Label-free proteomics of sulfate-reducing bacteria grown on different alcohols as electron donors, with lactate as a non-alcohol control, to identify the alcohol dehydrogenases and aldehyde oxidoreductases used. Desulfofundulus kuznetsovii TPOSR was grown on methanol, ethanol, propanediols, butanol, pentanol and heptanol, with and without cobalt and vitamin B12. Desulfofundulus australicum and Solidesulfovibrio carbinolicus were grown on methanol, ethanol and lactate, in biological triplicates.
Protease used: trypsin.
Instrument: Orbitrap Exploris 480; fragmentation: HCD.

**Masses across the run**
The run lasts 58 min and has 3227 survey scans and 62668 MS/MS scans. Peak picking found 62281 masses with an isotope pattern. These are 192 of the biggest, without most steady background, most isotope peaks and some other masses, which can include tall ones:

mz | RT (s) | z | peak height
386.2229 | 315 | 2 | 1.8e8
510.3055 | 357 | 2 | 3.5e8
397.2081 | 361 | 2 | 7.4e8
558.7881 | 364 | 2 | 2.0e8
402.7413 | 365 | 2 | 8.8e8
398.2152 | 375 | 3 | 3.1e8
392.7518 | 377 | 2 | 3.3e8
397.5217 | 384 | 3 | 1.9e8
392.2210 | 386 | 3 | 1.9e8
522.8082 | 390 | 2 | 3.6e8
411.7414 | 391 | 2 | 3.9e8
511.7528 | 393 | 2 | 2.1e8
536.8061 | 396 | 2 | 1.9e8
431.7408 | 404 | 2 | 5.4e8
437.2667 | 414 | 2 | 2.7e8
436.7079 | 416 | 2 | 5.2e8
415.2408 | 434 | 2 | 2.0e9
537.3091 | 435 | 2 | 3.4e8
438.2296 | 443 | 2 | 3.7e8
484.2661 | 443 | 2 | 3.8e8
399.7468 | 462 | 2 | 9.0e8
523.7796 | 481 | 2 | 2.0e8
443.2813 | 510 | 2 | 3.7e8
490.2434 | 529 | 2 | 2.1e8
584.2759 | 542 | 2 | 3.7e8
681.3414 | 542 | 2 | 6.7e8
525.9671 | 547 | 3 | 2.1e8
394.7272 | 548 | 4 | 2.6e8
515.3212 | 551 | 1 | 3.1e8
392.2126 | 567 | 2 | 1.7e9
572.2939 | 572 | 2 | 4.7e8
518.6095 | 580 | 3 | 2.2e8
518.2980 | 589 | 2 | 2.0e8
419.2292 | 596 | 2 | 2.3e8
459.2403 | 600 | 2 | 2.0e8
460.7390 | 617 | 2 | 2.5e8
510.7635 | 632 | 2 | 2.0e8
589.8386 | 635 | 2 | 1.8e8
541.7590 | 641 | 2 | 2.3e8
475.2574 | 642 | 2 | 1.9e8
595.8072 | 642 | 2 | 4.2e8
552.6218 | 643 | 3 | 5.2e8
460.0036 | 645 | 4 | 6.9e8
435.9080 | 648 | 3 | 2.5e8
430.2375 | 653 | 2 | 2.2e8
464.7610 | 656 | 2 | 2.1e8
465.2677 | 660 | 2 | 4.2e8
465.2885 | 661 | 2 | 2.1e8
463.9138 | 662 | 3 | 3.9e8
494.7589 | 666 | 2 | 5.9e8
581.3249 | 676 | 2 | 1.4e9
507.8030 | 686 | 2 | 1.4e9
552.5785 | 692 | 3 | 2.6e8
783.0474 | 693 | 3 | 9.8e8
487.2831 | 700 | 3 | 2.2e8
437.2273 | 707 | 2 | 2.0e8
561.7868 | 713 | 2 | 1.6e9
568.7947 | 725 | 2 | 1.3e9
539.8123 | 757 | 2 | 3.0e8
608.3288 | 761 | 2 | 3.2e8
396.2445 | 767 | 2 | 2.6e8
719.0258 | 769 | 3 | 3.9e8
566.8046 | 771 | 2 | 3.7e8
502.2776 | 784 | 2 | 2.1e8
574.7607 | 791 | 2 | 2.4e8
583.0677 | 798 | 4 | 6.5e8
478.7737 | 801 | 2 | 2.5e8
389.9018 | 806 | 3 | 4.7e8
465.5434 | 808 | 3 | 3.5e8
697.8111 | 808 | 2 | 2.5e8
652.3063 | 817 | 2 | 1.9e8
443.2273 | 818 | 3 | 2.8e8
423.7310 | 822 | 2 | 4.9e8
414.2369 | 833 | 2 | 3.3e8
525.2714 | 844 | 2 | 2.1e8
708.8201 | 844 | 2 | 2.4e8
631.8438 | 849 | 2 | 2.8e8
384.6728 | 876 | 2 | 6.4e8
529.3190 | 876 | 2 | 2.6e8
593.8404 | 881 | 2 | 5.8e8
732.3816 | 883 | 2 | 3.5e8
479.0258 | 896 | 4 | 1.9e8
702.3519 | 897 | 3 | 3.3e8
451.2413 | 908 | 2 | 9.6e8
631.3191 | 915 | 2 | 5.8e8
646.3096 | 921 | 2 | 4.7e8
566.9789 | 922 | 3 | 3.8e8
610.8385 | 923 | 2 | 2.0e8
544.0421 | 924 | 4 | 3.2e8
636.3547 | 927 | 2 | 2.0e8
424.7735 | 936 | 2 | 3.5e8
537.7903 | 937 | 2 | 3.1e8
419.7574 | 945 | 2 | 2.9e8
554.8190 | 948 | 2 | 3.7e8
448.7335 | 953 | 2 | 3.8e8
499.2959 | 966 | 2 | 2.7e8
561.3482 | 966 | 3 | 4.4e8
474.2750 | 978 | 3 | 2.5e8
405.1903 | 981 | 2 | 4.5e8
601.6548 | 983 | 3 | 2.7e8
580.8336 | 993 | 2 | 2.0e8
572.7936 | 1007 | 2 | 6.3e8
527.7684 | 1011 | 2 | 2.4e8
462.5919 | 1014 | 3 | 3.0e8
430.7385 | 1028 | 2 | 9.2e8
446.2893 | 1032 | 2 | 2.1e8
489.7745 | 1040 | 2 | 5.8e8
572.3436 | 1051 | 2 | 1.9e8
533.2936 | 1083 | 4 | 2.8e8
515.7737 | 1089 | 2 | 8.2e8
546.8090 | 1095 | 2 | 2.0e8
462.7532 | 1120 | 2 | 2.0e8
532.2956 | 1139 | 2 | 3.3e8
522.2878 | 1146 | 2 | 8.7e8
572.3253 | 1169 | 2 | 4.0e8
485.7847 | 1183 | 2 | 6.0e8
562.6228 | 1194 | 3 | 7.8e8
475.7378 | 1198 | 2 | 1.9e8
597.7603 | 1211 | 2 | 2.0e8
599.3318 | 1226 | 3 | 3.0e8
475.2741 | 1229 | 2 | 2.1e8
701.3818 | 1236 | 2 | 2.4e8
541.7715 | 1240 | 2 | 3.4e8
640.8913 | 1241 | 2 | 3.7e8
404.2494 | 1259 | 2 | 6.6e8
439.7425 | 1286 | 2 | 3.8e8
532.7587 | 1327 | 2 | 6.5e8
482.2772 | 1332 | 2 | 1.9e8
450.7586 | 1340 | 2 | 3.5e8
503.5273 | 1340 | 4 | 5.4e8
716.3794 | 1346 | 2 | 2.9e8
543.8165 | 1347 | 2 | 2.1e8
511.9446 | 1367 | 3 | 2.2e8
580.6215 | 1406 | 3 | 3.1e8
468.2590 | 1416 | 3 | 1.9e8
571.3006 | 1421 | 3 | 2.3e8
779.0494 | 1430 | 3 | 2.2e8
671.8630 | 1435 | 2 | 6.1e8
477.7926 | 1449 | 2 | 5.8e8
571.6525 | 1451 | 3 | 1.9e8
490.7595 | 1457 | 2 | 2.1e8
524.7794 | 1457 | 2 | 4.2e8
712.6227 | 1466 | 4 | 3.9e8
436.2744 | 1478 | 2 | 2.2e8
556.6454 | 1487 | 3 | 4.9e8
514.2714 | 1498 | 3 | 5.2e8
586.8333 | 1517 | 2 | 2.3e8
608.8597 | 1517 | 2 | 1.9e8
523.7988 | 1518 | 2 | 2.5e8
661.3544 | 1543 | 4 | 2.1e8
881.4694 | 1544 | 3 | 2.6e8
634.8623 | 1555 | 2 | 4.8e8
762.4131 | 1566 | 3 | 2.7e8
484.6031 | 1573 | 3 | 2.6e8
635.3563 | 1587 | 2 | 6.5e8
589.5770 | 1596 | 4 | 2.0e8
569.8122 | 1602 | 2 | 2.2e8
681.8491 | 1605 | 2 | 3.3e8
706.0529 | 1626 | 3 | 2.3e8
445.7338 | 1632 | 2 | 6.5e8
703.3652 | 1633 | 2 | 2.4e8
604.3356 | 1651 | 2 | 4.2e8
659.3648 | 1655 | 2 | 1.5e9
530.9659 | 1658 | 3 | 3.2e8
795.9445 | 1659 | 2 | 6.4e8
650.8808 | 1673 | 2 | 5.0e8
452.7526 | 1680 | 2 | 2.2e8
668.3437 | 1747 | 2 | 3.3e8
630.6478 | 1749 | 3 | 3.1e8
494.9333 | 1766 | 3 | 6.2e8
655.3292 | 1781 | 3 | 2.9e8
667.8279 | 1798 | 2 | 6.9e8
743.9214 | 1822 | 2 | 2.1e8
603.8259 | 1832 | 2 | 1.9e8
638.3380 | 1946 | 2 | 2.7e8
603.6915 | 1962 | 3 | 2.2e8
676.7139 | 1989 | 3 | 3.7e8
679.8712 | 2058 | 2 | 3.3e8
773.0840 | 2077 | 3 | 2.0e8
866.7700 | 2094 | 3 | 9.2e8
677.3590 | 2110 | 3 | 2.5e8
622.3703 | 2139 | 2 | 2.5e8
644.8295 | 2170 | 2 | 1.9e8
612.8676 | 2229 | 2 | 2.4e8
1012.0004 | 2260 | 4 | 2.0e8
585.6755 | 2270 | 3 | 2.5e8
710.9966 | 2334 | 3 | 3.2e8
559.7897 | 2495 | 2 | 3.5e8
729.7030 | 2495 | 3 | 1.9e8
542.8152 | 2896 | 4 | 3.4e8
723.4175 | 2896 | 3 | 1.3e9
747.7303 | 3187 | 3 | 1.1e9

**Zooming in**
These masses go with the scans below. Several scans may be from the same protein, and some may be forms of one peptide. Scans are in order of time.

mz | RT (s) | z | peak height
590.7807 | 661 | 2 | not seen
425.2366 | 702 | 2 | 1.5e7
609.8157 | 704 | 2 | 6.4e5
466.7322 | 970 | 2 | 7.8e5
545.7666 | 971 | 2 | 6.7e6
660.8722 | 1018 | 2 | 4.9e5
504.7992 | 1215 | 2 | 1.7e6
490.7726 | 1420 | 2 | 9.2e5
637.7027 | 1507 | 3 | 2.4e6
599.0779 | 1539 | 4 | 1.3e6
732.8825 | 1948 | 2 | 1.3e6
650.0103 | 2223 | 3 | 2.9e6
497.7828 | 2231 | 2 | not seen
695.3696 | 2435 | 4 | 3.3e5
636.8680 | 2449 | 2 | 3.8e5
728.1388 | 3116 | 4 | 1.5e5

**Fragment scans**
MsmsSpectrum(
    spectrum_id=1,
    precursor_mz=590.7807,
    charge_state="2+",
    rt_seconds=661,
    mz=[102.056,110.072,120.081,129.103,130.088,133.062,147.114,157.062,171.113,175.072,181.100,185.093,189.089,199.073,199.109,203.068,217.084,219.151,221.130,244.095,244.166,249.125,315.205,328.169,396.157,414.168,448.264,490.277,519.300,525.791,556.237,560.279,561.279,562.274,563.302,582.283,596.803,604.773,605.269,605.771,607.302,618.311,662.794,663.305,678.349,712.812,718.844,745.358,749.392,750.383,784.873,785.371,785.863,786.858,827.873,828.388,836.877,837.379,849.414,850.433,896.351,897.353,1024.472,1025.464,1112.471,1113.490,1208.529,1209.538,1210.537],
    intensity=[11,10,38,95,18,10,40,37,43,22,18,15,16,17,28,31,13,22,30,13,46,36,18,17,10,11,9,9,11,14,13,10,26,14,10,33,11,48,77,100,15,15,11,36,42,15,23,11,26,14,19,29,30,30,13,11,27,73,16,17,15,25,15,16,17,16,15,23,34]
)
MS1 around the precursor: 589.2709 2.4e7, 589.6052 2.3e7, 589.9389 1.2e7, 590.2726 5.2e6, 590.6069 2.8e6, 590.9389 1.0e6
Fragment annotation: 147.114 y1+ +K; 244.166 y2+ +P; 315.205 y3+ +A; 607.302 y5+ +EY; 678.349 y6+ +A; 749.392 y7+ +A; 850.433 y8+ +T; 217.084 b2+ +ES; 129.103 y1-H2O+; 130.088 y1-NH3+; 199.073 b2-H2O+; 414.168 b4-H2O+; 556.237 b6-H2O+; 102.056 a1+; 189.089 a2+
Match: ESNTAAEYAPK, firm
Source protein: Ubiquinol oxidase polypeptide II (cyoA, A0A4P6HNU3, Solidesulfovibrio carbinolicus)

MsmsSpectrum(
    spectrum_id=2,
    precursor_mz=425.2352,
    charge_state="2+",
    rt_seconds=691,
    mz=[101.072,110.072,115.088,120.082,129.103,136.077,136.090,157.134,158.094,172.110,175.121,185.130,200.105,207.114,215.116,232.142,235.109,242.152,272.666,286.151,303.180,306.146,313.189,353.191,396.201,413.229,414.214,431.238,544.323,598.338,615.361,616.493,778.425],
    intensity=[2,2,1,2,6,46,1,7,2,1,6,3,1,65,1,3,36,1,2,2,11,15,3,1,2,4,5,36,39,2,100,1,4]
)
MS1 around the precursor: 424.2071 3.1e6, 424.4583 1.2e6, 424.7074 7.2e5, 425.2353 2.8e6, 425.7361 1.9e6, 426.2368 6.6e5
Fragment annotation: 175.121 y1+ +R; 232.142 y2+ +G; 303.180 y3+ +A; 431.238 y4+ +Q; 544.323 y5+ +I; 272.666 y5++; 615.361 y6+ +A; 778.425 y7+ +Y; 235.109 b2+ +AY; 306.146 b3+ +A; 158.094 y1-NH3+; 215.116 y2-NH3+; 286.151 y3-NH3+; 413.229 y4-H2O+; 414.214 y4-NH3+; 598.338 y6-NH3+; 207.114 a2+; 157.134 int AI-CO; 172.110 int QA-CO; 185.130 int AI; 200.105 int QA; 242.152 int IQ; 313.189 int AIQ; 101.072 immonium Q; 136.077 immonium Y
Match: AYAIQAGR, firm
Source protein: Ribonuclease Y (rny, A0A4P6HP30, Solidesulfovibrio carbinolicus)

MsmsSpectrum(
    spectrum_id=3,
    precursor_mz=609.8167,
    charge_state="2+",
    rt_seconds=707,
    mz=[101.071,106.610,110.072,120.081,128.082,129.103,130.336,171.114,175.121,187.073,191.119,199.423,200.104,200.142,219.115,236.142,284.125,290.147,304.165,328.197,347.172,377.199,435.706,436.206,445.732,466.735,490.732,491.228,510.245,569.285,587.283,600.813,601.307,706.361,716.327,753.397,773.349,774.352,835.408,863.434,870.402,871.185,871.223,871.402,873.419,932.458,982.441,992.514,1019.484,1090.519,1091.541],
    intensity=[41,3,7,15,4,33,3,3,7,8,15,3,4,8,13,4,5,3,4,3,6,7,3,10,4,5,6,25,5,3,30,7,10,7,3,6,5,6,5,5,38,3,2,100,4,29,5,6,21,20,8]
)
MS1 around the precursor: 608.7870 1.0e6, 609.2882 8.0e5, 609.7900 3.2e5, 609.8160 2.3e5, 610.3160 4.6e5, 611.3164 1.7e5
Fragment annotation: 175.121 y1+ +R; 377.199 y3+ +MA; 706.361 y6+ +TLD; 835.408 y7+ +E; 932.458 y8+ +P; 466.735 y8++; 1019.484 y9+ +S; 510.245 y9++; 1090.519 y10+ +A; 200.142 b2+ +KA; 600.813 precursor-H2O++; 601.307 precursor-NH3++
Match: KASPETLDMAR, firm
Source protein: Ubiquinol oxidase polypeptide II (cyoA, A0A4P6HNU3, Solidesulfovibrio carbinolicus)

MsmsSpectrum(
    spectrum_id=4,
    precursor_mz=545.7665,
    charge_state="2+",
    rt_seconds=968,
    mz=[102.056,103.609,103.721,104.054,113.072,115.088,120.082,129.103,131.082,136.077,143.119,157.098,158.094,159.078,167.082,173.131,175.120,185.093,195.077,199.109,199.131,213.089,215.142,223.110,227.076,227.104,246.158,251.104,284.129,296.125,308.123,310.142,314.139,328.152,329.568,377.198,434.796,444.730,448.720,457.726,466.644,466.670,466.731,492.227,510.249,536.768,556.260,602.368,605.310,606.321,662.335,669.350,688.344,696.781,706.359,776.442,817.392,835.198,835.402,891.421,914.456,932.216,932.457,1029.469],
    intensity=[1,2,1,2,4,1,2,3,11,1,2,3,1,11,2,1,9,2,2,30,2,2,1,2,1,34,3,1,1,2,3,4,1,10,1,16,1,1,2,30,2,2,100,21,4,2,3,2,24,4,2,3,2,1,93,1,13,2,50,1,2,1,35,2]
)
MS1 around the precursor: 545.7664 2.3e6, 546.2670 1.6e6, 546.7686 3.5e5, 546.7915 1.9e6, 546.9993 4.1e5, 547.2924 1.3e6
Relative to scan 3, this peptide measures about 128.10 Da lighter. Recurring here: scan 3's y1+, y3+, y6+, y7+, y8+, y8++ and y9++.
Fragment annotation: 175.120 y1+ +R; 246.158 y2+ +A; 377.198 y3+ +M; 492.227 y4+ +D; 605.310 y5+ +L; 706.359 y6+ +T; 835.402 y7+ +E; 932.457 y8+ +P; 466.731 y8++; 510.249 y9++ +S; 159.078 b2+ +AS; 158.094 y1-NH3+; 688.344 y6-H2O+; 817.392 y7-H2O+; 457.726 y8-H2O++; 131.082 a2+; 157.098 int SP-CO; 167.082 int SP-H2O; 185.093 int SP; 199.109 int PE-CO; 215.142 int TL; 227.104 int PE; 296.125 int SPE-H2O; 310.142 int PET-H2O; 314.139 int SPE; 328.152 int PET; 102.056 immonium E; 104.054 immonium M
Match: ASPETLDMAR, firm
Source protein: Ubiquinol oxidase polypeptide II (cyoA, A0A4P6HNU3, Solidesulfovibrio carbinolicus)

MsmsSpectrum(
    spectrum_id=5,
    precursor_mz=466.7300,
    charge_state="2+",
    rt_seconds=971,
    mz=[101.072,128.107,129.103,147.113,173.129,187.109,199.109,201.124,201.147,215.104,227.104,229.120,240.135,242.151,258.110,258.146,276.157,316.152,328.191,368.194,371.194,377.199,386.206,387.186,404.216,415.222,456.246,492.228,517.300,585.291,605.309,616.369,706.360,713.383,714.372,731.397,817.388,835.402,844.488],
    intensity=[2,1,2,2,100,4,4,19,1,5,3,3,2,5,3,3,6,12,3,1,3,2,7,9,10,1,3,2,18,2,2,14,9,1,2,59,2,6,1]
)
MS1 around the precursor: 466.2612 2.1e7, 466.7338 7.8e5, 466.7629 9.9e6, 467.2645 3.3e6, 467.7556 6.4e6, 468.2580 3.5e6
Against scan 4, this peptide measures about 158.07 Da lighter. The two peak together, so the shorter may have broken off the longer in the ion source. Recurring here: that scan's y3+, y4+, y5+, y6+ and y7+.
Fragment annotation: 377.199 y3+ +MAR; 492.228 y4+ +D; 605.309 y5+ +L; 706.360 y6+ +T; 835.402 y7+ +E; 227.104 b2+ +PE; 817.388 y7-H2O+; 199.109 a2+
Match: PETLDMAR, good
Source protein: Ubiquinol oxidase polypeptide II (cyoA, A0A4P6HNU3, Solidesulfovibrio carbinolicus)

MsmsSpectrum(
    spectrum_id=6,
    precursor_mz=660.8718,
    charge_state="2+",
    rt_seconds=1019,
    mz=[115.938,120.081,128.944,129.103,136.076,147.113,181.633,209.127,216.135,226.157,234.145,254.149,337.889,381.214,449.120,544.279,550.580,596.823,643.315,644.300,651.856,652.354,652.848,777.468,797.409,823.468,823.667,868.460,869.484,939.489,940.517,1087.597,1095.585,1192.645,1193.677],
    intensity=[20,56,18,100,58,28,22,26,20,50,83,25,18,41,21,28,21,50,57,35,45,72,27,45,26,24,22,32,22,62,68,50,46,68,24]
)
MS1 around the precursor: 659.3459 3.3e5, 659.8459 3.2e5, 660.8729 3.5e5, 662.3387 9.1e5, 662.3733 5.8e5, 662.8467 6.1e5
Fragment annotation: 147.113 y1+ +K; 234.145 y2+ +S; 381.214 y3+ +F; 544.279 y4+ +Y; 797.409 y7+ +GPV; 868.460 y8+ +A; 939.489 y9+ +A; 1095.585 y11+ +GV; 1192.645 y12+ +P; 596.823 y12++; 226.157 b2+ +KP; 777.468 b9+; 940.517 b10+ +Y; 1087.597 b11+ +F; 129.103 y1-H2O+; 216.135 y2-H2O+; 209.127 b2-NH3+; 254.149 b6-NH3++; 651.856 precursor-H2O++; 652.354 precursor-NH3++; 120.081 immonium F; 136.076 immonium Y
Match: KPGVAAGPVYFSK, firm
Source protein: Ubiquinol oxidase polypeptide II (cyoA, A0A4P6HNU3, Solidesulfovibrio carbinolicus)

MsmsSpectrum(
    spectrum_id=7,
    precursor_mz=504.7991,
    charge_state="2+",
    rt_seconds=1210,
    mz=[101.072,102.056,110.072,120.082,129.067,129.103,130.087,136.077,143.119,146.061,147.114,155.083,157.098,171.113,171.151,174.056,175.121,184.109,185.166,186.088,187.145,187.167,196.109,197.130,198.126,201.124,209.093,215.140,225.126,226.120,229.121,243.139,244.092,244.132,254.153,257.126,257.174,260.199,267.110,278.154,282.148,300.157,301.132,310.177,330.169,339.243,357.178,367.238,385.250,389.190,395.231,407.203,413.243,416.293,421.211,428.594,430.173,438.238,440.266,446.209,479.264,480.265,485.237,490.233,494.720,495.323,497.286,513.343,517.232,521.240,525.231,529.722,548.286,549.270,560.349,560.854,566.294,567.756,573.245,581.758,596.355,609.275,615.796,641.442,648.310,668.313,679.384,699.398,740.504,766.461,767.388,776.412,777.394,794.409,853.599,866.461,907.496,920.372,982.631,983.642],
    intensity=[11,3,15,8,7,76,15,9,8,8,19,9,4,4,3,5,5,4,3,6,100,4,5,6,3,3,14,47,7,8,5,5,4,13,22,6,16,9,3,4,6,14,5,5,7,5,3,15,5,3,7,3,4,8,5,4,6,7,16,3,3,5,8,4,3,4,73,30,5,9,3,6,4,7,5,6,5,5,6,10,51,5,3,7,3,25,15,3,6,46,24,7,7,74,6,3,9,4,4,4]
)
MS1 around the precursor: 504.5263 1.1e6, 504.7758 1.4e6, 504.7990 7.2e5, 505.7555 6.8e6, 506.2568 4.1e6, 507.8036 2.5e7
Fragment annotation: 175.121 y1+ +R; 440.266 y4+ +PPA; 497.286 y5+ +G; 596.355 y6+ +V; 766.461 y8+ +GL; 243.139 b2+ +EI; 300.157 b3+ +G; 413.243 b4+ +L; 225.126 b2-H2O+; 282.148 b3-H2O+; 395.231 b4-H2O+; 102.056 a1+; 215.140 a2+; 385.250 a4+; 254.153 int VGP; 367.238 int LVGP
Match: EIGLVGPPAR, firm
Source protein: Hydrogenase (C3Y92_16515, A0A4P6HTH3, Solidesulfovibrio carbinolicus)
Further peaks fit a co-eluting peptide: TLDLQQYK [z=2] - 147.114 y1+; 310.177 y2+; 330.169 b3+; 438.238 y3+; 566.294 y4+; 679.384 y5+; 794.409 y6+; 907.496 y7+

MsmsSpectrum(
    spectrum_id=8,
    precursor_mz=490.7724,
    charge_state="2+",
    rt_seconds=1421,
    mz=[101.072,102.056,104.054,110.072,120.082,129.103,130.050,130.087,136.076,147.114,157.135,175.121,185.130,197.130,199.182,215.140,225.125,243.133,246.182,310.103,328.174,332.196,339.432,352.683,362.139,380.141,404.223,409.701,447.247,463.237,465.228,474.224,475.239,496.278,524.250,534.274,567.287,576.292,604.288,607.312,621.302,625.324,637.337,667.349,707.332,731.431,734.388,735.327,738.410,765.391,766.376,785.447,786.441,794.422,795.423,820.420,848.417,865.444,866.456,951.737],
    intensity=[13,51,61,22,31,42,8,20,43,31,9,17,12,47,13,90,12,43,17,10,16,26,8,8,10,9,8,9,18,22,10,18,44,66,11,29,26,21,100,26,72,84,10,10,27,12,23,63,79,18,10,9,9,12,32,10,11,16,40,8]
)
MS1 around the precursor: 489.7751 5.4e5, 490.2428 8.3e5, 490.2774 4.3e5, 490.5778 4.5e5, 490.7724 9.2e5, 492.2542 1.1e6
Fragment annotation: 147.114 y1+ +K; 246.182 y2+ +V; 496.278 y4+ +SY; 625.324 y5+ +E; 738.410 y6+ +L; 243.133 b2+ +EL; 129.103 y1-H2O+; 130.087 y1-NH3+; 607.312 y5-H2O+; 225.125 b2-H2O+; 102.056 a1+; 215.140 a2+; 136.076 immonium Y
Match: ELLESYVK, firm
Source protein: Ribonuclease Y (rny, A0A4P6HP30, Solidesulfovibrio carbinolicus)

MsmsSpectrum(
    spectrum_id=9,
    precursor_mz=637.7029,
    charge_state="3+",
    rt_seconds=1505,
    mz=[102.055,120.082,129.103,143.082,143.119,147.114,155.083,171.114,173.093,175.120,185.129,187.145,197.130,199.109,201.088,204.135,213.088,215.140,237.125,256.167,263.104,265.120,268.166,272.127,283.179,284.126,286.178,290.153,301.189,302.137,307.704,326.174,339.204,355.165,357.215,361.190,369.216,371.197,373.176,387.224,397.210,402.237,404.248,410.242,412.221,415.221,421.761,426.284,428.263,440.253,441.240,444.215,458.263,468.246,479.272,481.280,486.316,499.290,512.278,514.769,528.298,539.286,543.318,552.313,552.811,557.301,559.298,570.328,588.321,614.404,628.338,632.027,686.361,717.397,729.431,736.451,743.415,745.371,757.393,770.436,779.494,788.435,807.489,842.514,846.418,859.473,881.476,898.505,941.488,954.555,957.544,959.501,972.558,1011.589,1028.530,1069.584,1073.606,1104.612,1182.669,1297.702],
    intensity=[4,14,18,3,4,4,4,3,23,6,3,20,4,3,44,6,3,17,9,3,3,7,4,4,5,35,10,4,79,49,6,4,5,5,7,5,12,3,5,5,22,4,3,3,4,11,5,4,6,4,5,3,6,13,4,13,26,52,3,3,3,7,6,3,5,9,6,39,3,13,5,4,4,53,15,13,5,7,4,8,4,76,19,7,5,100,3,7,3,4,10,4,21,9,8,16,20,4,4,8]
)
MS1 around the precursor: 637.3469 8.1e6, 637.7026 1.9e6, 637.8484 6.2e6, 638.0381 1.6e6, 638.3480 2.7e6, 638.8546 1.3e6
Fragment annotation: 175.120 y1+ +R; 614.404 y5+; 307.704 y5++; 729.431 y6+ +D; 842.514 y7+ +L; 421.761 y7++; 957.544 y8+ +D; 479.272 y8++; 1104.612 y9+ +F; 552.811 y9++; 588.321 y10++ +A; 743.415 y14++; 171.114 b2+ +GL; 426.284 b4+ +VR; 736.451 b8+; 807.489 b9+ +A; 404.248 b9++; 954.555 b10+ +F; 1069.584 b11+ +D; 1182.669 b12+ +L; 1297.702 b13+ +D; 143.119 a2+; 779.494 a9+; 632.027 precursor-NH3+++; 120.082 immonium F
Match: GLVRPGGVAFDLDKPTIR, firm
Source protein: Hydrogenase (C3Y92_16515, A0A4P6HTH3, Solidesulfovibrio carbinolicus)
Further peaks fit a co-eluting peptide: AETLAAFAPTPGK [z=2] - 147.114 y1+; 201.088 b2+; 204.135 y2+; 301.189 y3+; 302.137 b3+; 402.237 y4+; 415.221 b4+; 499.290 y5+; 570.328 y6+; 717.397 y7+; 788.435 y8+; 859.473 y9+; 972.558 y10+; 1073.606 y11+

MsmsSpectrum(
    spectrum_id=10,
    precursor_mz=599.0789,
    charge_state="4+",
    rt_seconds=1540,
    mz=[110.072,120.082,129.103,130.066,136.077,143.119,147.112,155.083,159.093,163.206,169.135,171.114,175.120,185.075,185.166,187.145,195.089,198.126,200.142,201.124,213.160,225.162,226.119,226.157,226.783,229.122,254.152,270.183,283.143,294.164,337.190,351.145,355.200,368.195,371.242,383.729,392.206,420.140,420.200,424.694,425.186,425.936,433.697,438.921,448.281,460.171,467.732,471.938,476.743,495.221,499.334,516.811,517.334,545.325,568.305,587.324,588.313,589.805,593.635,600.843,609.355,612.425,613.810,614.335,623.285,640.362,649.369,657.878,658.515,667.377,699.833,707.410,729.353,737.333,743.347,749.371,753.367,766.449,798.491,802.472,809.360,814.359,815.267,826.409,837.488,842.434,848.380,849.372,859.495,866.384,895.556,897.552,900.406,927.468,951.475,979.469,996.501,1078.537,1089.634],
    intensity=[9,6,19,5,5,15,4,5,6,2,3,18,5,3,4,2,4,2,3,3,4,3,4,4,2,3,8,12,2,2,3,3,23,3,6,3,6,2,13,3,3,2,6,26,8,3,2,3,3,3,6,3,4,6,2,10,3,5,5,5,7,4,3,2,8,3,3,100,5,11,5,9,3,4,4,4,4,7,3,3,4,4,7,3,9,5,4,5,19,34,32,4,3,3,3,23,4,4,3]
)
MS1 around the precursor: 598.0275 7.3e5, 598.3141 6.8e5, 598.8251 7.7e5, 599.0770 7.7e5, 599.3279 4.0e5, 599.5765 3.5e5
Fragment annotation: 175.120 y1+ +R; 371.242 y3+ +PV; 499.334 y4+ +K; 612.425 y5+ +L; 798.491 y6+ +W; 895.556 y7+ +P; 448.281 y7++; 516.811 y8++ +H; 1089.634 y9+ +G; 545.325 y9++; 609.355 y10++ +Q; 657.878 y11++ +P; 438.921 y11+++; 707.410 y12++ +V; 471.938 y12+++; 229.122 b2+ +EV; 495.221 b4+ +HE; 623.285 b5+ +Q; 809.360 b6+ +W; 866.384 b7+ +G; 433.697 b7++; 979.469 b8+ +I; 1078.537 b9+ +V; 749.371 b13++; 600.843 y10-NH3++; 649.369 y11-NH3++; 848.380 b7-H2O+; 424.694 b7-H2O++; 425.186 b7-NH3++; 201.124 a2+; 951.475 a8+; 143.119 int GI-CO; 171.114 int GI; 185.166 int IV-CO; 195.089 int GH; 198.126 int PQ-CO; 213.160 int IV; 226.119 int PQ; 226.157 int KP; 270.183 int GIV; 283.143 int PQG; 420.200 int PQGH; 110.072 immonium H; 159.093 immonium W
Match: EVHEQWGIVPQGHPWLKPVR as its M+1 isotope, firm
Source protein: Hydrogenase (C3Y92_16515, A0A4P6HTH3, Solidesulfovibrio carbinolicus)

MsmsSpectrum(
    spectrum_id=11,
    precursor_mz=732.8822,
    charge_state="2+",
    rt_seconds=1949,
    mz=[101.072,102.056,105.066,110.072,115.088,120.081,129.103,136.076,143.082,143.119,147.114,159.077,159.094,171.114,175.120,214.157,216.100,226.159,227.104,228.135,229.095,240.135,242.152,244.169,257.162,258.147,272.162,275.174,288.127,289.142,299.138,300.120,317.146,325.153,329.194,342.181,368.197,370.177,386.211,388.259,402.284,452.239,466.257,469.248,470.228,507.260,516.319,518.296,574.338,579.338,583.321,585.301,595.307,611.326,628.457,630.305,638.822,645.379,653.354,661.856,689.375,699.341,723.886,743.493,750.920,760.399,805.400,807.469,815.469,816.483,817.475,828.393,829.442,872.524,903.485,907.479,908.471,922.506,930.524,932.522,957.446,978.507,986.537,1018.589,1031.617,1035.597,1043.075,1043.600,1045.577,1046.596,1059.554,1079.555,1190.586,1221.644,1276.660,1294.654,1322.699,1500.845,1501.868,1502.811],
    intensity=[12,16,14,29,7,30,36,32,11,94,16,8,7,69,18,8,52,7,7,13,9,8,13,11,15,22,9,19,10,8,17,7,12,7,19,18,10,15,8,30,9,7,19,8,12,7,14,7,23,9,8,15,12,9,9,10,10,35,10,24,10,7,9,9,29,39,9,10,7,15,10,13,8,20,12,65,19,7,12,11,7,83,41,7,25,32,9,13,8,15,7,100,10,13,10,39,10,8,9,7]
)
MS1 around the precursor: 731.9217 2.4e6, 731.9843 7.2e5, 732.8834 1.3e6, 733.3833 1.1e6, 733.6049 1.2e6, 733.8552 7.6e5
Fragment annotation: 147.114 y1+ +K; 275.174 y2+ +Q; 388.259 y3+ +L; 574.338 y4+ +W; 645.379 y5+ +A; 760.399 y6+ +D; 907.479 y7+ +F; 978.507 y8+ +A; 1079.555 y9+ +T; 1294.654 y11+ +SQ; 171.114 b2+ +AV; 258.147 b3+ +S; 386.211 b4+ +Q; 1190.586 b11+; 129.103 y1-H2O+; 257.162 y2-H2O+; 595.307 y10-H2O++; 1276.660 y11-H2O+; 638.822 y11-H2O++; 240.135 b3-H2O+; 368.197 b4-H2O+; 469.248 b5-H2O+; 470.228 b5-NH3+; 143.119 a2+; 723.886 precursor-H2O++; 214.157 int LQ-CO; 216.100 int SQ; 242.152 int LQ; 299.138 int SQT-H2O; 317.146 int SQT; 101.072 immonium Q; 120.081 immonium F; 159.094 immonium W
Match: AVSQTAFDAWLQK, firm
Source protein: Ubiquinol oxidase polypeptide II (cyoA, A0A4P6HNU3, Solidesulfovibrio carbinolicus)
Further peaks fit a co-eluting peptide: LNNVPAHAGLAAVDAYIGATELPKEDPLNKIHPGR [z=5] - 175.120 y1+; 228.135 b2+; 329.194 y3+; 342.181 b3+; 466.257 y4+; 579.338 y5+; 1031.617 y9+; 1500.845 y13+

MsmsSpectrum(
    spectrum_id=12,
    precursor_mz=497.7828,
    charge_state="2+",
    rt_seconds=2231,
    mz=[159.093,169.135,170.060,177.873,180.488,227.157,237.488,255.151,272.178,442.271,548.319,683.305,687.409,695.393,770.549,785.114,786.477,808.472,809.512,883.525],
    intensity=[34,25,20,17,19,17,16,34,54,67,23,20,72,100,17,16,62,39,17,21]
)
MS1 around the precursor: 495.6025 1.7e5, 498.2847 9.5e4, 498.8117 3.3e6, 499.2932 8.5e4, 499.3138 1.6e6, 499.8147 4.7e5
Fragment annotation: 548.319 y4+; 695.393 y5+ +F; 808.472 y6+ +L; 272.178 a2+; 159.093 immonium W
Match: WLFIYPR, firm
Source protein: Ubiquinol oxidase polypeptide II (cyoA, A0A4P6HNU3, Solidesulfovibrio carbinolicus)

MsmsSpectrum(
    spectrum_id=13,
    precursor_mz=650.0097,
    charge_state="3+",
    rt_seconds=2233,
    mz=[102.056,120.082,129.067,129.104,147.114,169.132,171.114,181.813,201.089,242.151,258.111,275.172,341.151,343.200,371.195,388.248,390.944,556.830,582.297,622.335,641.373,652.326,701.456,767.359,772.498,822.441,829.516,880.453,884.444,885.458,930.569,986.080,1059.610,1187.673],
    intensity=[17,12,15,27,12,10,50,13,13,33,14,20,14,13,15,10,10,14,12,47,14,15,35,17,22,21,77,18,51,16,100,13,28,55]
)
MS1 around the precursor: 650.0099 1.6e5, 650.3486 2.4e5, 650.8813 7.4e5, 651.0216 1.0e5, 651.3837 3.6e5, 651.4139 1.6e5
Fragment annotation: 147.114 y1+ +K; 652.326 y6+; 767.359 y7+ +D; 880.453 y8+ +L; 641.373 b5+; 884.444 b7+ +EN; 129.104 y1-H2O+; 102.056 immonium E; 120.082 immonium F
Match: RLEELENLALDFDGVSK, good
Source protein: Ribonuclease Y (rny, A0A4P6HP30, Solidesulfovibrio carbinolicus)
Further peaks fit a co-eluting peptide: IGAETGASILLGAK [z=2] - 171.114 b2+; 242.151 b3+; 275.172 y3+; 371.195 b4+; 701.456 y7+; 772.498 y8+; 829.516 y9+; 930.569 y10+; 1059.610 y11+; 1187.673 y13+

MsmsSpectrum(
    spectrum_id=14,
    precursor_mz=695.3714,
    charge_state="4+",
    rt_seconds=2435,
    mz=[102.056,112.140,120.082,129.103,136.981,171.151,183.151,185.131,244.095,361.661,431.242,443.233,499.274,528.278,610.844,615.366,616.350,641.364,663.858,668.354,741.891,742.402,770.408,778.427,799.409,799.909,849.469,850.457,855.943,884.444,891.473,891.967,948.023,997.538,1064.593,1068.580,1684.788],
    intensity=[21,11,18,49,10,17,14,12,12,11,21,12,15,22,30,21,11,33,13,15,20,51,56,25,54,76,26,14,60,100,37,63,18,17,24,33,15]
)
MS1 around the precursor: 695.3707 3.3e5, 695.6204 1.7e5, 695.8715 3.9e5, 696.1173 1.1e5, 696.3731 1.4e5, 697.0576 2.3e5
Relative to scan 2, this peptide measures about 1929.00 Da heavier. Shared peaks include that scan's y4+, y6+ and y7+.
Fragment annotation: 431.242 y4+; 615.366 y6+ +AI; 778.427 y7+ +Y; 849.469 y8+ +A; 1064.593 y10+ +SK; 610.844 y12++ +GV; 668.354 y13++ +D; 741.891 y14++ +F; 799.409 y15++ +D; 855.943 y16++ +L; 891.473 y17++ +A; 948.023 y18++ +L; 528.278 b4+; 641.364 b5+ +L; 770.408 b6+ +E; 884.444 b7+ +N; 997.538 b8+ +L; 499.274 b8++; 1068.580 b9+ +A; 799.909 b14-NH3++; 185.131 int LA; 244.095 int EN; 102.056 immonium E; 120.082 immonium F; 891.967 y17++ 13C
Match: RLEELENLALDFDGVSKAYAIQAGR, firm
Source protein: Ribonuclease Y (rny, A0A4P6HP30, Solidesulfovibrio carbinolicus)

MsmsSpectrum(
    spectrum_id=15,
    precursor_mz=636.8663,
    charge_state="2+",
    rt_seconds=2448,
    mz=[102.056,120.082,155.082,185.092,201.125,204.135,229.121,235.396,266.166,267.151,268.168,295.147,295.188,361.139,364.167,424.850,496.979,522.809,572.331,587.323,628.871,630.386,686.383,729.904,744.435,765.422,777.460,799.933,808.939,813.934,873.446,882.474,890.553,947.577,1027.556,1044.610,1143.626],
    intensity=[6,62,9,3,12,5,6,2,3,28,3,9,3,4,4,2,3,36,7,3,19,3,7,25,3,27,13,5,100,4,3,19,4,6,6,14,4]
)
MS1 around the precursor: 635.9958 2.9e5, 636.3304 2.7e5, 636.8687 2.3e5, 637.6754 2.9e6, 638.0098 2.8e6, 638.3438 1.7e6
Fragment annotation: 204.135 y2+ +GK; 630.386 y6+; 777.460 y7+ +F; 1044.610 y10+ +PGI; 522.809 y10++; 587.323 y11++ +E; 229.121 b2+ +VE; 201.125 a2+; 268.168 int PGI; 102.056 immonium E; 120.082 immonium F
Match: VEPGIFEAILGK, good
Source protein: Ubiquinol oxidase polypeptide II (cyoA, A0A4P6HNU3, Solidesulfovibrio carbinolicus)

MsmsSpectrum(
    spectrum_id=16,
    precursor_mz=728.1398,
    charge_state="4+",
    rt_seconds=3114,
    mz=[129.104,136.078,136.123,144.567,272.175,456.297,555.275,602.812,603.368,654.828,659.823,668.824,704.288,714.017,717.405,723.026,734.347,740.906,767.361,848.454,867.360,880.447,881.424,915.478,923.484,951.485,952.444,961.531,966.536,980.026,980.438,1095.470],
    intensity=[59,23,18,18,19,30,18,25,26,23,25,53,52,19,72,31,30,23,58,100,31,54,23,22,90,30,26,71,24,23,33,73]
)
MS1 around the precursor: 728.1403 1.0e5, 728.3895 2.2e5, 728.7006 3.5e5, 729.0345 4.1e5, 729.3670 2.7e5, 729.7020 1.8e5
Fragment annotation: 767.361 y7+; 880.447 y8+ +L; 951.485 y9+ +A; 923.484 b15++; 980.026 b16++ +L; 129.104 y1-H2O+; 136.078 immonium Y
Match: ELLESYVKRLEELENLALDFDGVSK, tentative
Source protein: Ribonuclease Y (rny, A0A4P6HP30, Solidesulfovibrio carbinolicus), if the peptide is right
Further peaks fit a co-eluting peptide: DRMWDYLDKLMNFALPR [z=3] - 272.175 y2+; 456.297 y4+; 603.368 y5+; 704.288 b5+; 717.405 y6+; 848.454 y7+; 961.531 y8+; 980.438 b7+

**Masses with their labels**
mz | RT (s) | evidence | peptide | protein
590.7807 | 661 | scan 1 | ESNTAAEYAPK | cyoA
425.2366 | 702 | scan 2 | AYAIQAGR | rny
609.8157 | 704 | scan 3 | KASPETLDMAR | cyoA
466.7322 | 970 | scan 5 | PETLDMAR | cyoA
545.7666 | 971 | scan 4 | ASPETLDMAR | cyoA
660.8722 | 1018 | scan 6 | KPGVAAGPVYFSK | cyoA
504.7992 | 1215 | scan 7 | EIGLVGPPAR | Hydrogenase (A0A4P6HTH3)
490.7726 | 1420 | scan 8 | ELLESYVK | rny
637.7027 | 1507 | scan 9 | GLVRPGGVAFDLDKPTIR | Hydrogenase (A0A4P6HTH3)
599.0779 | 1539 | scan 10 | EVHEQWGIVPQGHPWLKPVR as its M+1 isotope | Hydrogenase (A0A4P6HTH3)
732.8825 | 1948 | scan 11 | AVSQTAFDAWLQK | cyoA
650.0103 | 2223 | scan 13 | RLEELENLALDFDGVSK | rny
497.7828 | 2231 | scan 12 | WLFIYPR | cyoA
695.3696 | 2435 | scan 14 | RLEELENLALDFDGVSKAYAIQAGR | rny
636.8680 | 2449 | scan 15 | VEPGIFEAILGK | cyoA
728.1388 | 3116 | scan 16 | ELLESYVKRLEELENLALDFDGVSK (uncertain) | rny, if the peptide is right

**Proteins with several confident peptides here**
- Scans 1, 3, 4, 5, 6, 11, 12 and 15: 8 peptides of Ubiquinol oxidase polypeptide II (cyoA, A0A4P6HNU3, Solidesulfovibrio carbinolicus). These scans cover residues 71-81, 138-144, 224-236, 238-248 and 254-278 of its 319 residues.
- Scans 2, 8, 13 and 14: 4 peptides of Ribonuclease Y (rny, A0A4P6HP30, Solidesulfovibrio carbinolicus). These scans cover residues 435-467 of its 519 residues. Scan 16 may belong here too.
- Scans 7, 9 and 10: 3 peptides of Hydrogenase (C3Y92_16515, A0A4P6HTH3, Solidesulfovibrio carbinolicus). These scans cover residues 89-108, 282-299 and 342-351 of its 494 residues.